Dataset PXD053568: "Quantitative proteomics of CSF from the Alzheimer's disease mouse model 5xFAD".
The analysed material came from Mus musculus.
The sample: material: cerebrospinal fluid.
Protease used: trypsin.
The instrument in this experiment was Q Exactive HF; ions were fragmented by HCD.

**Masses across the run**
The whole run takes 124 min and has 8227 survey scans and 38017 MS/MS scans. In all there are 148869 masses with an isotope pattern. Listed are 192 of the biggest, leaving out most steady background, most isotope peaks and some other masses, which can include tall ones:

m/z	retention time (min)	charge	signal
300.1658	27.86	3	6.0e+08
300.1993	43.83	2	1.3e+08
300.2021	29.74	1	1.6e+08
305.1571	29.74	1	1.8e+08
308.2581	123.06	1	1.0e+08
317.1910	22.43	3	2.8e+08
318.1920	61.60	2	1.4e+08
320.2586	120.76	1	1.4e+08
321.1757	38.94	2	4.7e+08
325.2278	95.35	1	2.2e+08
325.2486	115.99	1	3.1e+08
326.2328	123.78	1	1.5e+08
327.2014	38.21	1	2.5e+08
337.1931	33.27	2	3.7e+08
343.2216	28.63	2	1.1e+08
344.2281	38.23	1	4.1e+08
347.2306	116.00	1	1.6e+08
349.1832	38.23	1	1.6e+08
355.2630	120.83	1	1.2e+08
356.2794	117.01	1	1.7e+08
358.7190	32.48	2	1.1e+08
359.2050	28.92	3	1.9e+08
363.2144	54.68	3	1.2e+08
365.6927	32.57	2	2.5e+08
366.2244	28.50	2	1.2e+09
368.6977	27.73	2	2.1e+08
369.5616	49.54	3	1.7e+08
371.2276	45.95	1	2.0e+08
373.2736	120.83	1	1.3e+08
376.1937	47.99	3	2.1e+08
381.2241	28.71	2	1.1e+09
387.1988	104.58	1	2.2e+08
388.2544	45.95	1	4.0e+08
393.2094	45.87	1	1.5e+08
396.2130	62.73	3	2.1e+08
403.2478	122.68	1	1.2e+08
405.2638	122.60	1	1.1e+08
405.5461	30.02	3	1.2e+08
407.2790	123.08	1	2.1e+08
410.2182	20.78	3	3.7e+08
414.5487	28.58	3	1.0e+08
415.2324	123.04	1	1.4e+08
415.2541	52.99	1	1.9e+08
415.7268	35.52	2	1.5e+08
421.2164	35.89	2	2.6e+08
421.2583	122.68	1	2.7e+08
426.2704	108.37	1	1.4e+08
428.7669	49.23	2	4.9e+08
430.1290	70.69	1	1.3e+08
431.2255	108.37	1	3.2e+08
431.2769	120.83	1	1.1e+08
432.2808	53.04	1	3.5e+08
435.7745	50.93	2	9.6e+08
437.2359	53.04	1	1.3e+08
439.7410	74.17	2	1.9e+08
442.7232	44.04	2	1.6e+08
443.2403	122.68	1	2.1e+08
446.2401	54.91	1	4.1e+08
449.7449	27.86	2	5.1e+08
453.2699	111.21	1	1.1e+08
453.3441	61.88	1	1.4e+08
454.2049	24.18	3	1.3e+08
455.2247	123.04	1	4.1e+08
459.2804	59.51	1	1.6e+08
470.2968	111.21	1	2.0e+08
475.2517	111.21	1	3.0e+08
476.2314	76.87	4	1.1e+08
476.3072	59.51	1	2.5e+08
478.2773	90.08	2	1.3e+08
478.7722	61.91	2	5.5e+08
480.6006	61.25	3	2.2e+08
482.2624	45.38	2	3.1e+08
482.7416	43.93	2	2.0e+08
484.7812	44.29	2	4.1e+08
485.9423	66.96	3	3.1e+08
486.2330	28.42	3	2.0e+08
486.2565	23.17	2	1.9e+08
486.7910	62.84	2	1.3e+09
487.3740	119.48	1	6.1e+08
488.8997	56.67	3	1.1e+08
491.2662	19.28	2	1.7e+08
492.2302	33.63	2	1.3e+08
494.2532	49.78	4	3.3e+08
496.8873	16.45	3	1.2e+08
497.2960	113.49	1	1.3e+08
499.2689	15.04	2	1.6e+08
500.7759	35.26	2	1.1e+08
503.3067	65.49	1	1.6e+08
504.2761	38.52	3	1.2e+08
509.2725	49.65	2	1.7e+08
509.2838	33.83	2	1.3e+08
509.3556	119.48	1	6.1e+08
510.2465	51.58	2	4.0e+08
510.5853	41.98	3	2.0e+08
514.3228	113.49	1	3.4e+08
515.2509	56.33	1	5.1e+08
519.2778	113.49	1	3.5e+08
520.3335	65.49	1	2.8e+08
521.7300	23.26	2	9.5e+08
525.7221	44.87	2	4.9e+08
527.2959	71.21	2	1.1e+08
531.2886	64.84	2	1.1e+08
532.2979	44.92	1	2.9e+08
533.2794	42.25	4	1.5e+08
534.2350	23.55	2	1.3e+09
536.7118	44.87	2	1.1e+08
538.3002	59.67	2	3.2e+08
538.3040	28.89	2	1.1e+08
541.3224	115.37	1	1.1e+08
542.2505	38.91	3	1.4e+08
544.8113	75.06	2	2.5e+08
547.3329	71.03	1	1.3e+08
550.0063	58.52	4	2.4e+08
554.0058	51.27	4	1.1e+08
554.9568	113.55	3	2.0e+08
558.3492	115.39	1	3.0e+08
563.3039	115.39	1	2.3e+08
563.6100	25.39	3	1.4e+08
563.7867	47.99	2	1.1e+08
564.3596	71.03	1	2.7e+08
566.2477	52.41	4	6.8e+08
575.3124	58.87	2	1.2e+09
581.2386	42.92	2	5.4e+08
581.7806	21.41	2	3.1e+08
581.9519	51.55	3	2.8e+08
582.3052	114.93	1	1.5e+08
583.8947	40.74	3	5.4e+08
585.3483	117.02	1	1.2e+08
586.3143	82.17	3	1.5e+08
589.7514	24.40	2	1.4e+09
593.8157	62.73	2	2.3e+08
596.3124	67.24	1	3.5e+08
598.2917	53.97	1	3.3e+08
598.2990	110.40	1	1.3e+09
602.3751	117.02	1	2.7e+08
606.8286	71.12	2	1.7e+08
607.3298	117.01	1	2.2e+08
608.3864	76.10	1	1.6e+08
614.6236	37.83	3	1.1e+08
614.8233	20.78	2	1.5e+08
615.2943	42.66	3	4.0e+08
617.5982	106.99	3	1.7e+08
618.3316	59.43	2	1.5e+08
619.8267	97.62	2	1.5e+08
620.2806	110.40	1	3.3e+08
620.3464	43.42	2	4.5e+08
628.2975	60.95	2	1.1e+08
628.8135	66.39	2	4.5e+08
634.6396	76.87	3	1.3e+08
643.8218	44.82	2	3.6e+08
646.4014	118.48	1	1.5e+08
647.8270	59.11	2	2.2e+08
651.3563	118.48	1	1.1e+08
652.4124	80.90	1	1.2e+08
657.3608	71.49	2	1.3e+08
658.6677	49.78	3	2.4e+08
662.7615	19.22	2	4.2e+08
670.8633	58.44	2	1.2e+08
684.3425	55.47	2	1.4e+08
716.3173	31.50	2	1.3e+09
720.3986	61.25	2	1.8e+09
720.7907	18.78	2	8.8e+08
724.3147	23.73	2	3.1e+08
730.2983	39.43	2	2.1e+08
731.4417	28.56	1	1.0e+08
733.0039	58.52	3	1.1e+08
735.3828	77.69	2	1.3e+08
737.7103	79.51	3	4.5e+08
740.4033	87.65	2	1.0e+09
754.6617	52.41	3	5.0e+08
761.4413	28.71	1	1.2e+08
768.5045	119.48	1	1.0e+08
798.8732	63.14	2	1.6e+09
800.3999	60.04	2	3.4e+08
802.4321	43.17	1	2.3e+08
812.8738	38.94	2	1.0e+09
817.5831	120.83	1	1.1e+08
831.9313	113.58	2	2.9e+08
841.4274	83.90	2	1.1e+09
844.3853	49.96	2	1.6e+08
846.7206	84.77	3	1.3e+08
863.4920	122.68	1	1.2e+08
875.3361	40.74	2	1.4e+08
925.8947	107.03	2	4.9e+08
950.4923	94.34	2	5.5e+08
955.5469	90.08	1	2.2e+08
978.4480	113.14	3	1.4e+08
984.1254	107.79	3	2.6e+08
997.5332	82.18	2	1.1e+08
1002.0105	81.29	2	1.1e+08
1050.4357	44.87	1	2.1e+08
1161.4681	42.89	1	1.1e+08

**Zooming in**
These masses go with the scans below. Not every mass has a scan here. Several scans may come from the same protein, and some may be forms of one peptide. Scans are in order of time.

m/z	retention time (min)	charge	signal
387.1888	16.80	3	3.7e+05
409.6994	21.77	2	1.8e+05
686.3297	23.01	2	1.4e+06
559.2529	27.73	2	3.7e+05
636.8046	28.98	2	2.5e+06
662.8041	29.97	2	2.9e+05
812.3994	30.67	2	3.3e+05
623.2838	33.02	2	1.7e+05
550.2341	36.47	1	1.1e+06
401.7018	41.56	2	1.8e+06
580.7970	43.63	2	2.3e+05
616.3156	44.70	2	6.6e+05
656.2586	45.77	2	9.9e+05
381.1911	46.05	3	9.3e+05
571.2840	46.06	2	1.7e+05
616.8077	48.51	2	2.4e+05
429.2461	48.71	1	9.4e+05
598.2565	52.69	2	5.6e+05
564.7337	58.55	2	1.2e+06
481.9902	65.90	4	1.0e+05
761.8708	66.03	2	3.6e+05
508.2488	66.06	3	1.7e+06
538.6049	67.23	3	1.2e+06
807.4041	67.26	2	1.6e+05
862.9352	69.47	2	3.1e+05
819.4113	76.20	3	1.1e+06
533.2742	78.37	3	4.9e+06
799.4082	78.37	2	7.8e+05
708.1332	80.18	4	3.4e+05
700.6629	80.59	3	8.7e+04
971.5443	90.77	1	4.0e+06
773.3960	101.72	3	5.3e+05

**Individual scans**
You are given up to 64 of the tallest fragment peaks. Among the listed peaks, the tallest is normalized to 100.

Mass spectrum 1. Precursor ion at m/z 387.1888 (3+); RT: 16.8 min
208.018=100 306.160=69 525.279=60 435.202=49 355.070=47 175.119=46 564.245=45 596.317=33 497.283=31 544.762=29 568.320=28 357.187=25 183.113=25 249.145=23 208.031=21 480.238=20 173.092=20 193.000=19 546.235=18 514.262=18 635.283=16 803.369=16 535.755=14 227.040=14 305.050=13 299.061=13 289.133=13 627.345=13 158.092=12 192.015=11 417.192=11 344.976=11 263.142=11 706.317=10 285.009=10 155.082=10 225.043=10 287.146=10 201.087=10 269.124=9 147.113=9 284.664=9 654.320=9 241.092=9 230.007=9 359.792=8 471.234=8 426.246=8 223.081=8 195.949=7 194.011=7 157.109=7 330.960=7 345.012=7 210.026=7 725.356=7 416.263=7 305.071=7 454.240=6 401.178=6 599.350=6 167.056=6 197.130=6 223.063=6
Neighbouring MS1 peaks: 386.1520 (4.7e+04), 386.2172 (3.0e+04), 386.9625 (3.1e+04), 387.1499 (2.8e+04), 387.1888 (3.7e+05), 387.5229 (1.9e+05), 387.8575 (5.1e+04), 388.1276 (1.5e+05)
Top hit: AERPAAEEMR - secure
From: Endothelin-3 (Edn3, P48299)
Interpreted peaks:
- 157.109: y1-18
- 158.092: y1-17
- 173.092: a2
- 175.119: y1
- 201.087: b2
- 263.142: b5^2
- 289.133: y2-17
- 306.160: y2
- 357.187: b3
- 417.192: y3-18
- 426.246: a4
- 435.202: y3
- 454.240: b4
- 471.234: y8-18^2
- 480.238: y8^2
- 497.283: a5
- 525.279: b5
- 535.755: y9-18^2
- 544.762: y9^2
- 546.235: y4-18
- 564.245: y4
- 568.320: a6
- 596.317: b6
- 635.283: y5
- 706.317: y6
- 725.356: b7
- 803.369: y7

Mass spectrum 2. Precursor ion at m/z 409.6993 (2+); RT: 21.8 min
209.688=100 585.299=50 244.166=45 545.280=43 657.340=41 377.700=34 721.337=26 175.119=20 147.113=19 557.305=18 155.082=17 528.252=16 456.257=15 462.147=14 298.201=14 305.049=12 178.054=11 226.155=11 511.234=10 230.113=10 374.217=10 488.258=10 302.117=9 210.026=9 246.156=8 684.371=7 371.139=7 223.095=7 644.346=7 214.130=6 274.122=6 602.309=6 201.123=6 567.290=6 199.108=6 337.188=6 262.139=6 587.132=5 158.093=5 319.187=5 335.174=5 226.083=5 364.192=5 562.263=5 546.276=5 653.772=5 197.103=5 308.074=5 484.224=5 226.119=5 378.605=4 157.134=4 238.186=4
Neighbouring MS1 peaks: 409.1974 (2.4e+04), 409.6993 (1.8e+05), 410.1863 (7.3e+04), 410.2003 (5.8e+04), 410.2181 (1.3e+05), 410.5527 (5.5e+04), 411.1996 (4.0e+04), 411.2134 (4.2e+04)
Top hit: PGM(ox)C(cam)LPK - secure
From: Semaphorin-7A (Sema7a, Q9QUR8)
Interpreted peaks:
- 147.113: y1
- 155.082: b2
- 226.155: y2-18
- 244.166: y2
- 274.122: a3
- 302.117: b3
- 377.700: prec-64^2
- 462.147: b4
- 511.234: b5-64
- 657.340: y6-64
- 721.337: y6

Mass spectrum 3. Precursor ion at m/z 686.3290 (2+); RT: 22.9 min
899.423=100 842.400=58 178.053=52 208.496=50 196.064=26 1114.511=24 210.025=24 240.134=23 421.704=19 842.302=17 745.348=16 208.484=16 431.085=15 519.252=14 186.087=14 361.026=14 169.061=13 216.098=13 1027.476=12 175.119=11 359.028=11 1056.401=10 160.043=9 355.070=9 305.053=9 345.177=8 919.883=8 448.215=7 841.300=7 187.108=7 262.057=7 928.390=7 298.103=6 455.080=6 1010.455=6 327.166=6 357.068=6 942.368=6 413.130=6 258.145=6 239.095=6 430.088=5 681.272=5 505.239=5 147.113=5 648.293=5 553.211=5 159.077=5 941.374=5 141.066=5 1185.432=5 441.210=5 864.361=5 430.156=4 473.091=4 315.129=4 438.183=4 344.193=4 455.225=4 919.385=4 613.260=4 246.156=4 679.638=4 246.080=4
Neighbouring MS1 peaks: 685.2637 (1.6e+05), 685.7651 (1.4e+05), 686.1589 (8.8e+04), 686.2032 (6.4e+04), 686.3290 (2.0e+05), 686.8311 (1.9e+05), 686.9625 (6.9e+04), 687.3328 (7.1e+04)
Top hit: ASVSQGPPEAGSER - secure
From: Endothelin-3 (Edn3, P48299)
Interpreted peaks:
- 141.066: b2-18
- 159.077: b2
- 175.119: y1
- 186.087: QG internal
- 187.108: SV internal
- 216.098: SQ internal
- 240.134: b3-18
- 258.145: b3
- 327.166: b4-18
- 345.177: b4
- 421.704: y8^2
- 441.210: y9-18^2
- 448.215: y4
- 455.225: b5-18
- 505.239: y10-18^2
- 519.252: y5
- 648.293: y6
- 745.348: y7
- 842.400: y8
- 899.423: y9
- 1010.455: y10-17
- 1027.476: y10
- 1114.511: y11

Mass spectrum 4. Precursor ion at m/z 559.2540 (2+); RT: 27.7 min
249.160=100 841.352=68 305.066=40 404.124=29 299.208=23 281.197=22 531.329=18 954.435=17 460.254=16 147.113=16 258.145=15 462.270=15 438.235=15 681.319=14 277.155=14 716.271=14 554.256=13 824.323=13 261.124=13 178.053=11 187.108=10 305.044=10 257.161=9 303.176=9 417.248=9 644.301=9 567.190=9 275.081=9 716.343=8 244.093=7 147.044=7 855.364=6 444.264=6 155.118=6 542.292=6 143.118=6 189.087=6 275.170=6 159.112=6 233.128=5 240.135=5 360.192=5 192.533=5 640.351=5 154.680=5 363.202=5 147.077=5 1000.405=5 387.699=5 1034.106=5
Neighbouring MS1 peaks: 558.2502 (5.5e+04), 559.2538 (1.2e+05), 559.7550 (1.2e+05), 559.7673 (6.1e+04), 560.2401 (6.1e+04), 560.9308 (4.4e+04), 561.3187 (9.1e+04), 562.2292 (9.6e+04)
Top hit: YLC(cam)NEYQK - secure
From: Carboxypeptidase E (Cpe, Q00493)
Interpreted peaks:
- 147.113: y1
- 244.093: NE internal
- 249.160: a2
- 257.161: y2-18
- 258.145: y2-17
- 275.081: C(cam)N internal
- 275.170: y2
- 277.155: b2
- 404.124: C(cam)NE internal
- 438.235: y3
- 567.190: C(cam)NEY internal
- 681.319: y5
- 824.323: y6-17
- 841.352: y6
- 954.435: y7

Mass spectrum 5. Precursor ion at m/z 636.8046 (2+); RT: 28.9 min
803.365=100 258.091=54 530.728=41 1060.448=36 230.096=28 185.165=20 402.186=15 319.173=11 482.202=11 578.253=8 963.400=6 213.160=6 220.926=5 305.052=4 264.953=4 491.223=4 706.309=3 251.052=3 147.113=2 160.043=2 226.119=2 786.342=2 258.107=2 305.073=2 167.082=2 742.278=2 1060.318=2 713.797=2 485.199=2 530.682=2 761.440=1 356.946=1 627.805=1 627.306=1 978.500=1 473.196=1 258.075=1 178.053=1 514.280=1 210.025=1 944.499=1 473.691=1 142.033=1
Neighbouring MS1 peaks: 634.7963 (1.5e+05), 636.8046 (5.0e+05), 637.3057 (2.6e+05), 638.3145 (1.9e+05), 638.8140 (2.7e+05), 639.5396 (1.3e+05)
Top hit: LVPC(cam)PQSGDSGR - secure
From: Endothelin-3 (Edn3, P48299)
Interpreted peaks:
- 185.165: a2
- 213.160: b2
- 226.119: PQ internal
- 230.096: PC(cam)-28 internal
- 258.091: PC(cam) internal
- 319.173: y3
- 402.186: y8^2
- 473.196: y9-18^2
- 473.691: y9-17^2
- 482.202: y9^2
- 485.199: PQSGD internal
- 491.223: y5
- 530.728: y10^2
- 578.253: y6
- 627.805: prec-18^2
- 706.309: y7
- 786.342: y8-17
- 803.365: y8
- 963.400: y9
- 1060.448: y10

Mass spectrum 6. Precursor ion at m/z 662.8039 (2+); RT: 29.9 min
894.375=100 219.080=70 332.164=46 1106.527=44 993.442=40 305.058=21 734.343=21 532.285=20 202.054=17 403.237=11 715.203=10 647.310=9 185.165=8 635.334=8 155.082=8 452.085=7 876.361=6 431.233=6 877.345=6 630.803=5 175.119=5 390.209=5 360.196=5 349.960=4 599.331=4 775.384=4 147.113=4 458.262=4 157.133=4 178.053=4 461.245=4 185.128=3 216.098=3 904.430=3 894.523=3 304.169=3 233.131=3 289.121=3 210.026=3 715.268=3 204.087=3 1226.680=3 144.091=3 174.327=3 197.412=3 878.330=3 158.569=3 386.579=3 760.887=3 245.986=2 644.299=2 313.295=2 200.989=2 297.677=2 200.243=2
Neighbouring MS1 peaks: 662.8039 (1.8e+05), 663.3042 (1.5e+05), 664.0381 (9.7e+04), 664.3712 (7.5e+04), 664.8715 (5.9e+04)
Top hit: AM(ox)LVC(cam)SDAATNR - secure
From: Semaphorin-7A (Sema7a, Q9QUR8)
Interpreted peaks:
- 155.082: b2-64
- 175.119: y1
- 216.098: TN internal
- 219.080: b2
- 304.169: a3
- 332.164: b3
- 360.196: M(ox)LV internal
- 390.209: y3
- 403.237: a4
- 431.233: b4
- 461.245: y4
- 532.285: y5
- 630.803: prec-64^2
- 647.310: y6
- 734.343: y7
- 876.361: y8-18
- 877.345: y8-17
- 894.375: y8
- 993.442: y9
- 1106.527: y10

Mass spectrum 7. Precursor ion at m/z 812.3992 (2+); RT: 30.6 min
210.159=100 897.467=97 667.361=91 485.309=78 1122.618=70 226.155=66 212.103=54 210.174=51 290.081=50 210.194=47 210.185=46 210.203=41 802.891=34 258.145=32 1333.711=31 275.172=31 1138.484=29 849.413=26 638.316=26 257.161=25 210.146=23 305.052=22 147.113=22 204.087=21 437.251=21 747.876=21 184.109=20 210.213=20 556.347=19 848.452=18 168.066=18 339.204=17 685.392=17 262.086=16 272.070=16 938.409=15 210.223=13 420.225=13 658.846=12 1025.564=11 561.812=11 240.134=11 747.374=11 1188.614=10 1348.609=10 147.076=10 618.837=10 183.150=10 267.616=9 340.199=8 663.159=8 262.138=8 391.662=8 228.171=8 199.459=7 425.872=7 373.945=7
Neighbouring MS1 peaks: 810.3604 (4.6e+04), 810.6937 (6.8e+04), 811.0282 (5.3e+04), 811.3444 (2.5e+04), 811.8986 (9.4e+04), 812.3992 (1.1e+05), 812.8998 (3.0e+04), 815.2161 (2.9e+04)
Top hit: EC(cam)PNPKPDEAPLQK with an M+1 precursor - secure
From: Semaphorin-7A (Sema7a, Q9QUR8)
Interpreted peaks:
- 147.113: y1
- 184.109: PN-28 internal
- 212.103: PN internal
- 226.155: PK internal
- 257.161: y2-18
- 258.145: y2-17
- 262.086: a2
- 272.070: b2-18
- 275.172: y2
- 290.081: b2
- 339.204: PLQ internal
- 340.199: NPK internal
- 437.251: PNPK internal
- 485.309: y4
- 556.347: y5
- 561.812: y10^2
- 618.837: y11^2
- 638.316: PKPDEA internal
- 658.846: y12-17^2
- 667.361: y12^2
- 685.392: y6
- 747.374: y13^2
- 747.876: y13^2 isotope
- 802.891: prec-18^2
- 897.467: y8
- 938.409: b8
- 1025.564: y9
- 1122.618: y10
- 1138.484: b10
- 1333.711: y12
- 1348.609: b12

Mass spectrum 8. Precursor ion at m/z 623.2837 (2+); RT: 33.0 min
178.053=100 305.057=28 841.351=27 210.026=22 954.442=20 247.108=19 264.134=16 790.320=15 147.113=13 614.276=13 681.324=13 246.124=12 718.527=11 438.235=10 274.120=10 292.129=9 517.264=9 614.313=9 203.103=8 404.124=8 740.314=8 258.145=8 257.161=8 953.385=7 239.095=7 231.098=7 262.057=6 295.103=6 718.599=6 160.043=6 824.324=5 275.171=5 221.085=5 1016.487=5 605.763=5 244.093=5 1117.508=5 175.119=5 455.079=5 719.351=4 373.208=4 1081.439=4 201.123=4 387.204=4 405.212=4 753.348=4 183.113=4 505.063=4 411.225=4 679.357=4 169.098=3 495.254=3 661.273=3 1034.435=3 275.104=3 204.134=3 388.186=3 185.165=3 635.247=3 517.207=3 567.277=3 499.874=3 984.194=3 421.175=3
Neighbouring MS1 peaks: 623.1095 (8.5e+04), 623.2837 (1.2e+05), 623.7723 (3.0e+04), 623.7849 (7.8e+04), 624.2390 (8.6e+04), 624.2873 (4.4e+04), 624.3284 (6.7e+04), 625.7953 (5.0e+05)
Against scan 4, this peptide measures about 128.06 Da heavier. The peaks in common include that scan's y1, y2, y3, y5, y6 and y7. Moved by the same mass: scan 4's b2 to 405.212 (b3 here).
Top hit: QYLC(cam)NEYQK - secure
From: Carboxypeptidase E (Cpe, Q00493)
Interpreted peaks:
- 147.113: y1
- 257.161: y2-18
- 258.145: y2-17
- 264.134: a2
- 274.120: b2-18
- 275.104: b2-17
- 275.171: y2
- 292.129: b2
- 387.204: b3-18
- 388.186: b3-17
- 404.124: C(cam)NE internal
- 405.212: b3
- 421.175: y6^2
- 438.235: y3
- 517.207: LC(cam)NE internal
- 567.277: y4
- 614.276: prec-18^2
- 661.273: b5-18
- 681.324: y5
- 790.320: b6-18
- 824.324: y6-17
- 841.351: y6
- 953.385: b7-18
- 954.442: y7
- 1081.439: b8-18
- 1117.508: y8

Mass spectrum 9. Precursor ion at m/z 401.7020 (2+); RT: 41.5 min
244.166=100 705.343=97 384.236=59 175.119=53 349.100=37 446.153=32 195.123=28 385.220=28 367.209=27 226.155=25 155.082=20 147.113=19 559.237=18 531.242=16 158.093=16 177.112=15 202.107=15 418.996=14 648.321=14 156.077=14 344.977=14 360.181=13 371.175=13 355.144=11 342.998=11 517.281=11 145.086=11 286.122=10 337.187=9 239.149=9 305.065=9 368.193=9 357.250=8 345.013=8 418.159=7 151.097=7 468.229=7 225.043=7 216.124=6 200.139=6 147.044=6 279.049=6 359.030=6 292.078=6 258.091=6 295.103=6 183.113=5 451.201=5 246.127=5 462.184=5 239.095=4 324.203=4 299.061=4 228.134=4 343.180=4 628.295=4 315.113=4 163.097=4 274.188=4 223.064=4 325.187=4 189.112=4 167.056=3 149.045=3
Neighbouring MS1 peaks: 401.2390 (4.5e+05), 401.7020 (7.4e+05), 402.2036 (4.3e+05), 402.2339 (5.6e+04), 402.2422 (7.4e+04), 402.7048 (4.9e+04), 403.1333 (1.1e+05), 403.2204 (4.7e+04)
Compared with scan 2, the neutral mass is about 15.99 Da lighter. Recurring here: scan 2's b2, y1 and y2. Shifted by that mass: that scan's b3 to 286.122, b4 to 446.153, y6 to 705.343.
Top hit: PGMC(cam)LPK - secure
From: Semaphorin-7A (Sema7a, Q9QUR8)
Interpreted peaks:
- 147.113: y1
- 155.082: b2
- 226.155: y2-18
- 244.166: y2
- 286.122: b3
- 349.100: GMC(cam) internal
- 357.250: y3
- 371.175: C(cam)LP internal
- 418.159: a4
- 446.153: b4
- 462.184: GMC(cam)L internal
- 517.281: y4
- 531.242: a5
- 559.237: b5
- 648.321: y5
- 705.343: y6

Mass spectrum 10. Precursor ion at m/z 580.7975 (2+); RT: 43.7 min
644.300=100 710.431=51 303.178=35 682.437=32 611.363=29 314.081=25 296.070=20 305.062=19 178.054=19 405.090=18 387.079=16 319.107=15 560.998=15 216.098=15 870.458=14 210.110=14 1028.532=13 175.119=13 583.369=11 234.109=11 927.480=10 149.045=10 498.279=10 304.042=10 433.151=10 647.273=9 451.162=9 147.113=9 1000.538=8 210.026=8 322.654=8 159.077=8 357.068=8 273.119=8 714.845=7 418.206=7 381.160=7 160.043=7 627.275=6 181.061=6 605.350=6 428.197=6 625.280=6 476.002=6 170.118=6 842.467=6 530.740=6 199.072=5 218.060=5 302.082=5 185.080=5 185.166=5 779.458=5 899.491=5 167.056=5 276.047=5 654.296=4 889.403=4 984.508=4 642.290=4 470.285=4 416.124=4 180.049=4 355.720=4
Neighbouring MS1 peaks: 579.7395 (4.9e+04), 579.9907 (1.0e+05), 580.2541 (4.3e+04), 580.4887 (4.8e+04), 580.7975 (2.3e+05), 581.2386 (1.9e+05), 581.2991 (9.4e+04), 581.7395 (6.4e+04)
Top hit: RGNGLLVC(cam)GTN - secure
From: Semaphorin-7A (Sema7a, Q9QUR8)
Interpreted peaks:
- 216.098: y2-18
- 234.109: y2
- 273.119: y3-18
- 319.107: C(cam)GT internal
- 355.720: b7^2
- 433.151: y4-18
- 451.162: y4
- 470.285: a5
- 498.279: b5
- 583.369: a6
- 611.363: b6
- 682.437: a7
- 710.431: b7
- 842.467: a8
- 870.458: b8
- 899.491: a9
- 927.480: b9
- 1000.538: a10
- 1028.532: b10

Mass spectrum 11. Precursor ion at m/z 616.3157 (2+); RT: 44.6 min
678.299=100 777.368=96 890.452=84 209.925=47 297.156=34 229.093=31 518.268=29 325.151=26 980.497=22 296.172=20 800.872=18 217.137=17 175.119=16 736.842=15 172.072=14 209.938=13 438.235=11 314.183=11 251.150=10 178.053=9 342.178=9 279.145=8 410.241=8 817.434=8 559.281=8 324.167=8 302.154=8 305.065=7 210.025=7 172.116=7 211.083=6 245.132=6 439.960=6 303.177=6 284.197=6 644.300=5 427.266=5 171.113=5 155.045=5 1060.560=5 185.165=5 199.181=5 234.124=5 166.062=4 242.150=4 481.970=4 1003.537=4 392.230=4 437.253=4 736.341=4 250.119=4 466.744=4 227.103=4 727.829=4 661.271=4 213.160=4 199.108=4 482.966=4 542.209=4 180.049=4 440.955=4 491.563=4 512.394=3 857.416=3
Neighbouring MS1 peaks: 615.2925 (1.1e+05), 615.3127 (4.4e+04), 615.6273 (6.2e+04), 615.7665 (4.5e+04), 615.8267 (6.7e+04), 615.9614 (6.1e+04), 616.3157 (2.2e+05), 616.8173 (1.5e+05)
Top hit: GNGLLVC(cam)GTNAR - secure
From: Semaphorin-7A (Sema7a, Q9QUR8)
Interpreted peaks:
- 155.045: b2-17
- 171.113: GL internal
- 172.072: b2
- 175.119: y1
- 185.165: LV-28 internal
- 211.083: b3-18
- 213.160: LV internal
- 229.093: b3
- 284.197: GLL internal
- 314.183: a4
- 324.167: b4-18
- 325.151: b4-17
- 342.178: b4
- 437.253: b5-18
- 438.235: b5-17
- 518.268: y5
- 661.271: y6-17
- 678.299: y6
- 777.368: y7
- 890.452: y8
- 1003.537: y9
- 1060.560: y10

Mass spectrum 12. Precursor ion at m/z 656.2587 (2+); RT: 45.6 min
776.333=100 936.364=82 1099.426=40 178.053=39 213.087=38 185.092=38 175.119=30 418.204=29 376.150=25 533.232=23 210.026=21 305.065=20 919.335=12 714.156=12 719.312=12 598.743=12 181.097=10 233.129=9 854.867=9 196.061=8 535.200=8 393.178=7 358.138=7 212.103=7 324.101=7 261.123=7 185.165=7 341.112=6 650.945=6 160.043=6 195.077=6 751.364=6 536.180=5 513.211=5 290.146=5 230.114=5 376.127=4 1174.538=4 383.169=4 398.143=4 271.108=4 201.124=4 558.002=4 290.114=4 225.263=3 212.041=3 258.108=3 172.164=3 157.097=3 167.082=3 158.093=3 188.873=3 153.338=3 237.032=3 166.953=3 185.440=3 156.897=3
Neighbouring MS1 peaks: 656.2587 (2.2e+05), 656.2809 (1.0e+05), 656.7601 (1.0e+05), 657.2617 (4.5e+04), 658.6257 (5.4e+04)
Top hit: DPYC(cam)GWDQDR - secure
From: Semaphorin-7A (Sema7a, Q9QUR8)
Interpreted peaks:
- 158.093: y1-17
- 175.119: y1
- 185.092: a2
- 195.077: b2-18
- 213.087: b2
- 233.129: PY-28 internal
- 261.123: PY internal
- 290.146: y2
- 324.101: YC(cam) internal
- 358.138: b3-18
- 376.150: b3
- 418.204: y3
- 533.232: y4
- 536.180: b4
- 598.743: y9^2
- 719.312: y5
- 776.333: y6
- 919.335: y7-17
- 936.364: y7
- 1099.426: y8

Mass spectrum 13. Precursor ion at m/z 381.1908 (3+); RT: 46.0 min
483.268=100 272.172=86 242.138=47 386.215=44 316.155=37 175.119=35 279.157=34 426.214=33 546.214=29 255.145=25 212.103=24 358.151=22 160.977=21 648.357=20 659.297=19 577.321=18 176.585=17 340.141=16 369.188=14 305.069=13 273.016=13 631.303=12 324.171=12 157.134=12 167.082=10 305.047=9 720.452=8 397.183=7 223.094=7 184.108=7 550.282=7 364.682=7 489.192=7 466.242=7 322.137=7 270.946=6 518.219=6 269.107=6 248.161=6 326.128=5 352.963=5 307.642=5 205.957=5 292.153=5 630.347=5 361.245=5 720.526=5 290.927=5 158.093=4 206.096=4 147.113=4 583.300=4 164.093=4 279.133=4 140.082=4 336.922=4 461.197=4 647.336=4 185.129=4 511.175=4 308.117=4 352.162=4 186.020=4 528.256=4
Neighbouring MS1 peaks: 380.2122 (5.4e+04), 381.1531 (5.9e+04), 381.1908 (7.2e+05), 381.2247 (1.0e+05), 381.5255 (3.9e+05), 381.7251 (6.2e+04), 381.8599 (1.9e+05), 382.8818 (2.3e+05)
Top hit: GYHMGLPNPR - secure
From: Semaphorin-7A (Sema7a, Q9QUR8)
Interpreted peaks:
- 158.093: y1-17
- 175.119: y1
- 184.108: PN-28 internal
- 212.103: PN internal
- 242.138: y4^2
- 255.145: y2-17
- 269.107: HM internal
- 272.172: y2
- 326.128: HMG internal
- 340.141: b3-18
- 358.151: b3
- 369.188: y3-17
- 386.215: y3
- 461.197: a4
- 466.242: y4-17
- 483.268: y4
- 489.192: b4
- 518.219: a5
- 546.214: b5
- 631.303: a6
- 659.297: b6

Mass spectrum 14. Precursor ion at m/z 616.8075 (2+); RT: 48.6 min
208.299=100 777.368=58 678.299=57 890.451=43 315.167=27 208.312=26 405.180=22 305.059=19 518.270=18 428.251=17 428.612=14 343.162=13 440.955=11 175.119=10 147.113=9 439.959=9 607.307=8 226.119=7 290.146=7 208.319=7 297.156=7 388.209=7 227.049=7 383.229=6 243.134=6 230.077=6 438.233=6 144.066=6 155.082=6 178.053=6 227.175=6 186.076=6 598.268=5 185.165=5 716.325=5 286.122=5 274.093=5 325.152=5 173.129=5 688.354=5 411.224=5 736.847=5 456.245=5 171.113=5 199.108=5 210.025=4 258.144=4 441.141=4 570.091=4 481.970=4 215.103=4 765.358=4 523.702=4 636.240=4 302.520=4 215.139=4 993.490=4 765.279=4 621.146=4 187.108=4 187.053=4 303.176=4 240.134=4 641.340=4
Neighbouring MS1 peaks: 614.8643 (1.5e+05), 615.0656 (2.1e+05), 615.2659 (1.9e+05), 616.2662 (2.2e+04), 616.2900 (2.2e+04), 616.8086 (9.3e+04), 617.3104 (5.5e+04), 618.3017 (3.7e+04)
Against scan 11, this peptide measures about 0.98 Da heavier. Recurring here: scan 11's y1, y5, y6, y7 and y8. Moved by the same mass: scan 11's b3 to 230.077, b4 to 343.162.
Top hit: GN(deam)GLLVC(cam)GTNAR - secure
From: Semaphorin-7A (Sema7a, Q9QUR8)
Interpreted peaks:
- 175.119: y1
- 230.077: b3
- 315.167: a4
- 325.152: b4-18
- 343.162: b4
- 428.251: a5
- 438.233: b5-18
- 456.245: b5
- 518.270: y5
- 678.299: y6
- 777.368: y7
- 890.451: y8

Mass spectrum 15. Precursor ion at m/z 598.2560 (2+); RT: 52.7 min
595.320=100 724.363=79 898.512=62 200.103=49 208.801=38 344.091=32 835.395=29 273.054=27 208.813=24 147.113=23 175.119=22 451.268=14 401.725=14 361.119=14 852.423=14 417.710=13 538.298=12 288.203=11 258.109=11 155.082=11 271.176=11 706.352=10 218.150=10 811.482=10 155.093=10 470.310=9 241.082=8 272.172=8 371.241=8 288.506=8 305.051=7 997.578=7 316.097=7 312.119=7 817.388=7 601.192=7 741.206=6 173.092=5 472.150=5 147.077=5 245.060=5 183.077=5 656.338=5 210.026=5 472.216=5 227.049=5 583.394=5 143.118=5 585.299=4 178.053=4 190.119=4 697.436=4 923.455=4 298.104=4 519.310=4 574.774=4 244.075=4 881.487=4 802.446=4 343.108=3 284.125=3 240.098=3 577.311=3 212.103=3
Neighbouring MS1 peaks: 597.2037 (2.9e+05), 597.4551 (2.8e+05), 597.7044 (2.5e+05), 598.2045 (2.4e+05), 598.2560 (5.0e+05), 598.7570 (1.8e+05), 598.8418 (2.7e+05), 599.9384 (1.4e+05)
Top hit: C(pyrocam)EAQEGSYLR - favoured
From: Semaphorin-7A (Sema7a, Q9QUR8), if the peptide is right
Interpreted peaks:
- 175.119: y1
- 200.103: AQ internal
- 240.098: QE-18 internal
- 245.060: a2
- 258.109: QE internal
- 271.176: y2-17
- 273.054: b2
- 288.203: y2
- 316.097: a3
- 344.091: b3
- 417.710: y7-18^2
- 451.268: y3
- 472.150: b4
- 538.298: y4
- 577.311: y5-18
- 595.320: y5
- 601.192: b5
- 706.352: y6-18
- 724.363: y6
- 835.395: y7-17
- 852.423: y7
- 923.455: y8

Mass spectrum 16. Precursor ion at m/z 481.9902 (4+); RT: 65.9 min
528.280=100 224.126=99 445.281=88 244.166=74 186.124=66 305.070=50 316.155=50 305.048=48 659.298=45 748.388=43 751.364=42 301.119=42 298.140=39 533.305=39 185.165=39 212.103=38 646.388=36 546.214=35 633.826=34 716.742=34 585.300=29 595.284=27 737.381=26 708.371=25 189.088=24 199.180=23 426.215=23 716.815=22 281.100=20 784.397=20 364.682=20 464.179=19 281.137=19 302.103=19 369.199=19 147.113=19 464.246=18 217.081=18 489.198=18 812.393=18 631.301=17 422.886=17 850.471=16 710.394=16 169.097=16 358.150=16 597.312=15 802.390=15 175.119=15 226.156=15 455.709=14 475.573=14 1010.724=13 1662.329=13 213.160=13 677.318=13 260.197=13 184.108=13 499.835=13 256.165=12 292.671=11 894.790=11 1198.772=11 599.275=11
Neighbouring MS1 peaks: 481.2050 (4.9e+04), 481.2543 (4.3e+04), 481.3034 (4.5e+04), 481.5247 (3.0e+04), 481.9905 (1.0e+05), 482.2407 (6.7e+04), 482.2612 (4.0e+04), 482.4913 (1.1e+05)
Relative to scan 13, this peptide measures about 783.38 Da heavier. Shared peaks include that scan's b3, b4, b5 and b6. Shifted by that mass, divided by the ion's charge: that scan's y4^2 to 633.826 (y11^2 here).
Top hit: GYHMGLPNPRPGMC(cam)LPK - secure
From: Semaphorin-7A (Sema7a, Q9QUR8)
Interpreted peaks:
- 147.113: y1
- 226.156: y2-18
- 244.166: y2
- 316.155: y5-17^2
- 358.150: b3
- 422.886: y11^3
- 489.198: b4
- 528.280: y9^2
- 546.214: b5
- 585.300: y10^2
- 631.301: y5-17
- 633.826: y11^2
- 659.298: b6
- 784.397: y14^2
- 802.390: y7

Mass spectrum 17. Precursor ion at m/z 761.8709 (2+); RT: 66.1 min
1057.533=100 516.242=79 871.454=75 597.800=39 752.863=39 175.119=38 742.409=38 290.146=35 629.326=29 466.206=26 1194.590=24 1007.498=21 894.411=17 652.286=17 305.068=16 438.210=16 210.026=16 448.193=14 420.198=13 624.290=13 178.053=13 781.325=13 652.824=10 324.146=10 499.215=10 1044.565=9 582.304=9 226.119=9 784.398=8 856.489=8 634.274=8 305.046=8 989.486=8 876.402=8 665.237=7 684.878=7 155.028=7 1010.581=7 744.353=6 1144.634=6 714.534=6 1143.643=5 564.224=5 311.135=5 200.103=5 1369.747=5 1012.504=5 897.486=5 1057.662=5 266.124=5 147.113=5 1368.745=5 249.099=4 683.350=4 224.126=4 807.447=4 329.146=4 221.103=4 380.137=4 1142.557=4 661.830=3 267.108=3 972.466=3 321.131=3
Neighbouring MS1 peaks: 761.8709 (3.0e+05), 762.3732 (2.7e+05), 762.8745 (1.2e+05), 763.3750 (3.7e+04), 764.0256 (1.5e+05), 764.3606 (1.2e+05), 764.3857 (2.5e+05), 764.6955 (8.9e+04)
Top hit: EAQHWELLPEDR - secure
From: Semaphorin-7A (Sema7a, Q9QUR8)
Interpreted peaks:
- 175.119: y1
- 200.103: AQ internal
- 266.124: QH internal
- 290.146: y2
- 311.135: b3-18
- 324.146: HW internal
- 329.146: b3
- 438.210: a4
- 448.193: b4-18
- 466.206: b4
- 499.215: y4-17
- 516.242: y4
- 597.800: y9^2
- 624.290: a5
- 629.326: y5
- 634.274: b5-18
- 652.286: b5
- 652.824: y10-18^2
- 661.830: y10^2
- 742.409: y6
- 752.863: prec-18^2
- 781.325: b6
- 871.454: y7
- 876.402: b7-18
- 894.411: b7
- 989.486: b8-18
- 1007.498: b8
- 1057.533: y8
- 1194.590: y9

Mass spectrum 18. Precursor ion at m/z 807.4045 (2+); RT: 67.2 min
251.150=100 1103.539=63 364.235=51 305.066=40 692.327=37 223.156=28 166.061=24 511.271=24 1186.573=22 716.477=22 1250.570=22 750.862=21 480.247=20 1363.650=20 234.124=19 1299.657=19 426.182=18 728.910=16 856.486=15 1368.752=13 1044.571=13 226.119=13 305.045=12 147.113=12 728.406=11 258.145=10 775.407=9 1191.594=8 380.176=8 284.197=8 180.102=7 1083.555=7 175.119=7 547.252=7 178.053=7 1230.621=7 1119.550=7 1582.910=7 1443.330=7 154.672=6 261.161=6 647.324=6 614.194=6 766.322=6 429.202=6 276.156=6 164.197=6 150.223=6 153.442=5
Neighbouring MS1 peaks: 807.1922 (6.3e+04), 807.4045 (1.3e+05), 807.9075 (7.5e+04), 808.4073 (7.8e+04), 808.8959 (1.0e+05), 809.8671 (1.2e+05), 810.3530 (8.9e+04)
Top hit: IHIM(ox)PSLNPDGFEK - secure
From: Carboxypeptidase E (Cpe, Q00493)
Interpreted peaks:
- 147.113: y1
- 223.156: a2
- 251.150: b2
- 258.145: y2-18
- 276.156: y2
- 364.235: b3
- 480.247: y4
- 511.271: b4
- 692.327: y6
- 750.862: y13^2
- 775.407: prec-64^2
- 1103.539: y10
- 1186.573: y11-64
- 1191.594: b11
- 1250.570: y11
- 1299.657: y12-64
- 1363.650: y12

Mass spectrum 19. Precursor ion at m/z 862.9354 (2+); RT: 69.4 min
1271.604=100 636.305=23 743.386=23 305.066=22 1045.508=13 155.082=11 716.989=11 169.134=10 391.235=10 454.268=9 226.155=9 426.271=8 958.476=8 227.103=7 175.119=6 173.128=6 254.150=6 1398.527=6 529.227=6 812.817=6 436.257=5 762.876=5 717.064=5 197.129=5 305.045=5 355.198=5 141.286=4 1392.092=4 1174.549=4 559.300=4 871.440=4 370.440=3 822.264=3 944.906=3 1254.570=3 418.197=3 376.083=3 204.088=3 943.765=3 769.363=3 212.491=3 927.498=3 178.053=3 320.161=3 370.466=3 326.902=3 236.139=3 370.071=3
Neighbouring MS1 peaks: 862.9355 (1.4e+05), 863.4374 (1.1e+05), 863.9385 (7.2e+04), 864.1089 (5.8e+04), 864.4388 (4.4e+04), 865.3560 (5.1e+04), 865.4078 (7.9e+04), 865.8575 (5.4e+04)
Top hit: SLGPVPESSQPSPWTR - secure
From: Endothelin-3 (Edn3, P48299)
Interpreted peaks:
- 155.082: GP internal
- 169.134: PV-28 internal
- 173.128: a2
- 175.119: y1
- 197.129: PV internal
- 227.103: PE internal
- 254.150: GPV internal
- 355.198: b4
- 426.271: a5
- 436.257: b5-18
- 454.268: b5
- 529.227: PESSQ internal
- 559.300: y4
- 636.305: y11^2
- 743.386: y6
- 762.876: y14^2
- 871.440: y7
- 958.476: y8
- 1045.508: y9
- 1174.549: y10
- 1254.570: y11-17
- 1271.604: y11

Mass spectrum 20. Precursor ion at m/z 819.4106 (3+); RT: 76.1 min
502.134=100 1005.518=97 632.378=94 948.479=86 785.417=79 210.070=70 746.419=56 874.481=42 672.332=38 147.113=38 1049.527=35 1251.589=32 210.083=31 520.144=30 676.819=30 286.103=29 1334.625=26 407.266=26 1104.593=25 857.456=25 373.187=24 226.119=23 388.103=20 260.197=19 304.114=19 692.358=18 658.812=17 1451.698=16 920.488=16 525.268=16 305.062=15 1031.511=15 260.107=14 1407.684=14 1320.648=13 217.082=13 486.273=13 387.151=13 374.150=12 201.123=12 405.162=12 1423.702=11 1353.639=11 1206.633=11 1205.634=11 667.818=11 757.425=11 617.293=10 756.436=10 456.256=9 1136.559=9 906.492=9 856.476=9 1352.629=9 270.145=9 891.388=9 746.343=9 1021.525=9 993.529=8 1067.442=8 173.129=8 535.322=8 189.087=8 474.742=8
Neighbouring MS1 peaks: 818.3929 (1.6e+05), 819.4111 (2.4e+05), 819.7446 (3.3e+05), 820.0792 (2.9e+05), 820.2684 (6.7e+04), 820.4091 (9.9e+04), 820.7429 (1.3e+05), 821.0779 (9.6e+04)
Top hit: IRGESELYTSDTVMQNPQFIK - secure
From: Semaphorin-7A (Sema7a, Q9QUR8)
Interpreted peaks:
- 147.113: y1
- 173.129: TV-28 internal
- 189.087: TS internal
- 201.123: TV internal
- 217.082: ES internal
- 226.119: PQ internal
- 260.107: MQ internal
- 260.197: y2
- 286.103: TSD-18 internal
- 304.114: TSD internal
- 373.187: PQF internal
- 374.150: MQN internal
- 405.162: TSDT internal
- 407.266: y3
- 456.256: b4
- 474.742: b8^2
- 486.273: PQFI internal
- 525.268: b9^2
- 535.322: y4
- 617.293: b11-18^2
- 632.378: y5
- 667.818: b12-18^2
- 672.332: b6
- 676.819: b12^2
- 746.419: y6
- 757.425: a7
- 785.417: b7
- 857.456: y7-17
- 874.481: y7
- 920.488: a8
- 948.479: b8
- 1005.518: y8
- 1021.525: a9
- 1031.511: b9-18
- 1049.527: b9
- 1104.593: y9
- 1136.559: b10
- 1205.634: y10
- 1206.633: y10 isotope
- 1251.589: b11
- 1334.625: b12-18
- 1352.629: b12
- 1353.639: b12 isotope
- 1407.684: y12
- 1423.702: a13
- 1451.698: b13

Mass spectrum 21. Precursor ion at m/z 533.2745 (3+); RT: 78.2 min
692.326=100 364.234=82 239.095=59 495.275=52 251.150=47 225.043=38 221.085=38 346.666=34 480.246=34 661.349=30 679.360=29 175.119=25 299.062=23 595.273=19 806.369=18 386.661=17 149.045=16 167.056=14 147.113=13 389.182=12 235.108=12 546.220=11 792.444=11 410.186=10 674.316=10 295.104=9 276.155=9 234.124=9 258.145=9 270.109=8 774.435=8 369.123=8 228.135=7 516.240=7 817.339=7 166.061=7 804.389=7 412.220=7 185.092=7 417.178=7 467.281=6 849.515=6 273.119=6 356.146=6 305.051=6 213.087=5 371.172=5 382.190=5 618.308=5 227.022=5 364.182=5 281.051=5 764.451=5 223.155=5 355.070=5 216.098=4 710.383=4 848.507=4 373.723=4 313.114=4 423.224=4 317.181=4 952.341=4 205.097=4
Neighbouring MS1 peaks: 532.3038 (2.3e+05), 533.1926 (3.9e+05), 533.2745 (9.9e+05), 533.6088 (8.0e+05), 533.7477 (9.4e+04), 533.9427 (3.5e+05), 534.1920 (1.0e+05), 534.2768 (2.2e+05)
Against scan 18, the neutral mass is about 15.99 Da lighter. Shared peaks include that scan's b2, b3, y1, y2, y4 and y6. Shifted by that mass: scan 18's b4 to 495.275.
Top hit: IHIMPSLNPDGFEK - secure
From: Carboxypeptidase E (Cpe, Q00493)
Interpreted peaks:
- 147.113: y1
- 185.092: PS internal
- 205.097: GF internal
- 213.087: PD internal
- 223.155: a2
- 228.135: LN internal
- 251.150: b2
- 258.145: y2-18
- 270.109: PDG internal
- 276.155: y2
- 346.666: y6^2
- 364.234: b3
- 382.190: HIM internal
- 412.220: PSLN internal
- 417.178: PDGF internal
- 423.224: y3
- 467.281: a4
- 480.246: y4
- 495.275: b4
- 546.220: PDGFE internal
- 595.273: y5
- 661.349: b6-18
- 674.316: y6-18
- 679.360: b6
- 692.326: y6
- 764.451: a7
- 774.435: b7-18
- 792.444: b7
- 806.369: y7

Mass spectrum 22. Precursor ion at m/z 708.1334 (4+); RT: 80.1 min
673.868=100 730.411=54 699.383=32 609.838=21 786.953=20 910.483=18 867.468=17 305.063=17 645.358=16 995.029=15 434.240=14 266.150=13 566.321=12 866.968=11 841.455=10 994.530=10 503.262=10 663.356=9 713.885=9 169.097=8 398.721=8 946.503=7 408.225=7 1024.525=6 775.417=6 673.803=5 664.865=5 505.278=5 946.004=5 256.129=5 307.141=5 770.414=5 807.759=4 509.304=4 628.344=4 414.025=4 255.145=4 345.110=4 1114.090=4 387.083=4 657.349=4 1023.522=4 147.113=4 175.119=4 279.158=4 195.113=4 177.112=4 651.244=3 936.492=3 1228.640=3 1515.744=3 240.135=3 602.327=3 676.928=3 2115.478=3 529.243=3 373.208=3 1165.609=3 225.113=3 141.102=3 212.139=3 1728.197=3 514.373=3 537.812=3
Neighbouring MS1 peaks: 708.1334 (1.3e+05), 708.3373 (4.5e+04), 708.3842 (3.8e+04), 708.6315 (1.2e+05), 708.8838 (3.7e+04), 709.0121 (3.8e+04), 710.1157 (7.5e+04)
Top hit: AAPPAPPPAAPASC(cam)LLGASGGPRPQPGLPR with an M+1 precursor - secure
From: InaF motif containing 1 (Inafm1, E9PV59)
Interpreted peaks:
- 141.102: AP-28 internal
- 169.097: AP internal
- 175.119: y1
- 195.113: PP internal
- 212.139: a3
- 240.135: b3
- 255.145: y2-17
- 256.129: PAS internal
- 266.150: APP internal
- 408.225: b5
- 434.240: PPPAA internal
- 505.278: b6
- 509.304: y9^2
- 529.243: PASC(cam)L internal
- 537.812: y10^2
- 566.321: y11^2
- 602.327: b7
- 609.838: y12^2
- 645.358: y13^2
- 663.356: y20^3
- 664.865: y14-18^2
- 673.868: y14^2
- 699.383: b8
- 730.411: y15^2
- 770.414: b9
- 775.417: y24^3
- 786.953: y16^2
- 807.759: y25^3
- 841.455: b10
- 866.968: y17^2
- 867.468: y17^2 isotope
- 910.483: y18^2
- 946.004: y19^2
- 946.503: y19^2 isotope
- 994.530: y20^2
- 995.029: y20^2 isotope
- 1024.525: b23-17^2
- 1114.090: y23^2

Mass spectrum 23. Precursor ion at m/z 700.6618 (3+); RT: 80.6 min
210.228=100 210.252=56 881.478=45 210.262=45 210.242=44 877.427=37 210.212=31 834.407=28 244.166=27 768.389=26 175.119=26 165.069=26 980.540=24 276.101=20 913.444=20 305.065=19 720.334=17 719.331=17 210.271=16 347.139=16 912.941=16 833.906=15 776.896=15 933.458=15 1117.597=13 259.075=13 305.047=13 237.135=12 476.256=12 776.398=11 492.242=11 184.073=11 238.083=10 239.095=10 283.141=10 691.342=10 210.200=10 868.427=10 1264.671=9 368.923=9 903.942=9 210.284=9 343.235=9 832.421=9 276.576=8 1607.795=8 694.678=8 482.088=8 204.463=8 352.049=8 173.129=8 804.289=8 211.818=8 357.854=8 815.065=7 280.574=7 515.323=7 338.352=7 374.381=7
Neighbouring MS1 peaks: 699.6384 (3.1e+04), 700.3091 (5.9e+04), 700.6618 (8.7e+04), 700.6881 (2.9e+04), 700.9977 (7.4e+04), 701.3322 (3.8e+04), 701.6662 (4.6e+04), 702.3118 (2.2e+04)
Top hit: M(ox)QASN(deam)GETFHVLYLTTDR - probable
From: Semaphorin-7A (Sema7a, Q9QUR8)
Interpreted peaks:
- 175.119: y1
- 259.075: b2-17
- 276.101: b2
- 283.141: b3-64
- 347.139: b3
- 492.242: y4
- 768.389: y6
- 776.398: y13^2
- 776.896: y13^2 isotope
- 833.906: y14^2
- 834.407: y14^2 isotope
- 868.427: y15-18^2
- 877.427: y15^2
- 881.478: y7
- 903.942: y16-18^2
- 912.941: y16^2
- 913.444: y16^2 isotope
- 980.540: y8
- 1117.597: y9
- 1264.671: y10

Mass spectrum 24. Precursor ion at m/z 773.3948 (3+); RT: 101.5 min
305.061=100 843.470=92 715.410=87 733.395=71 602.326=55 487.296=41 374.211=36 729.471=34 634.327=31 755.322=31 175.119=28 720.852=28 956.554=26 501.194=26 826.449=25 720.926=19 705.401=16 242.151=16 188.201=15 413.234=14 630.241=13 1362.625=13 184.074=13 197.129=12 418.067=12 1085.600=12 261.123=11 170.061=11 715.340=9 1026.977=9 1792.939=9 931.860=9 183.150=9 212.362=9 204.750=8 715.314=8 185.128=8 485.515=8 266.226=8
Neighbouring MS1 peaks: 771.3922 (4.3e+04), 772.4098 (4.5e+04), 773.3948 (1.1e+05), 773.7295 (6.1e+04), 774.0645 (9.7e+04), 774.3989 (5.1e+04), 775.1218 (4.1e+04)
Top hit: unassigned

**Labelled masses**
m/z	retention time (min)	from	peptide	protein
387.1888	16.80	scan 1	AERPAAEEMR	Edn3
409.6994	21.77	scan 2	PGM(ox)C(cam)LPK	Sema7a
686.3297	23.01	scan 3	ASVSQGPPEAGSER	Edn3
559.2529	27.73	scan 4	YLC(cam)NEYQK	Cpe
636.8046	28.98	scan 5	LVPC(cam)PQSGDSGR	Edn3
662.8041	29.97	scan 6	AM(ox)LVC(cam)SDAATNR	Sema7a
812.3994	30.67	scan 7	EC(cam)PNPKPDEAPLQK with an M+1 precursor	Sema7a
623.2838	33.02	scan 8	QYLC(cam)NEYQK	Cpe
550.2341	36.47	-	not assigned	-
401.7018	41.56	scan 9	PGMC(cam)LPK	Sema7a
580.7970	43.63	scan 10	RGNGLLVC(cam)GTN	Sema7a
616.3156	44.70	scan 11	GNGLLVC(cam)GTNAR	Sema7a
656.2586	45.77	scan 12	DPYC(cam)GWDQDR	Sema7a
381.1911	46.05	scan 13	GYHMGLPNPR	Sema7a
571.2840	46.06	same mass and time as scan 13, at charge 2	GYHMGLPNPR	Sema7a
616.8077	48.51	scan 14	GN(deam)GLLVC(cam)GTNAR	Sema7a
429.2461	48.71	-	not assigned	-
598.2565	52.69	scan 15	C(pyrocam)EAQEGSYLR (uncertain)	Sema7a, if the peptide is right
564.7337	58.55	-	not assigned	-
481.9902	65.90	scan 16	GYHMGLPNPRPGMC(cam)LPK	Sema7a
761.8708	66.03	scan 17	EAQHWELLPEDR	Sema7a
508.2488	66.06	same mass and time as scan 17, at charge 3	EAQHWELLPEDR	Sema7a
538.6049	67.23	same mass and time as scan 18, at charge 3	IHIM(ox)PSLNPDGFEK	Cpe
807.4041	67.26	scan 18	IHIM(ox)PSLNPDGFEK	Cpe
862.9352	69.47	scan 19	SLGPVPESSQPSPWTR	Edn3
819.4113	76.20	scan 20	IRGESELYTSDTVMQNPQFIK	Sema7a
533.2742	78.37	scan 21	IHIMPSLNPDGFEK	Cpe
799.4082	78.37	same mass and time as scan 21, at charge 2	IHIMPSLNPDGFEK	Cpe
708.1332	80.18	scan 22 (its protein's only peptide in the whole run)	AAPPAPPPAAPASC(cam)LLGASGGPRPQPGLPR with an M+1 precursor	Inafm1 (rests on one peptide)
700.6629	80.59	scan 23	M(ox)QASN(deam)GETFHVLYLTTDR	Sema7a
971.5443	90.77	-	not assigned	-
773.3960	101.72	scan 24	not assigned	-

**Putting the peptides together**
- Scans 1, 3, 5 and 19: 4 peptides of Endothelin-3 (Edn3, P48299). These scans cover residues 19-44, 141-156 and 186-195 of its 214 residues.
- Scans 2, 6, 7, 9, 10, 11, 12, 13, 14, 16, 17, 20 and 23: 11 peptides of Semaphorin-7A (Sema7a, Q9QUR8). These scans cover residues 133-145, 204-224, 285-296, 351-367, 414-431, 506-515, 538-551 and 621-632 of its 664 residues. Scan 15 may belong here too.
- Scans 4, 8, 18 and 21: 3 peptides of Carboxypeptidase E (Cpe, Q00493). These scans cover residues 129-137 and 151-164 of its 476 residues.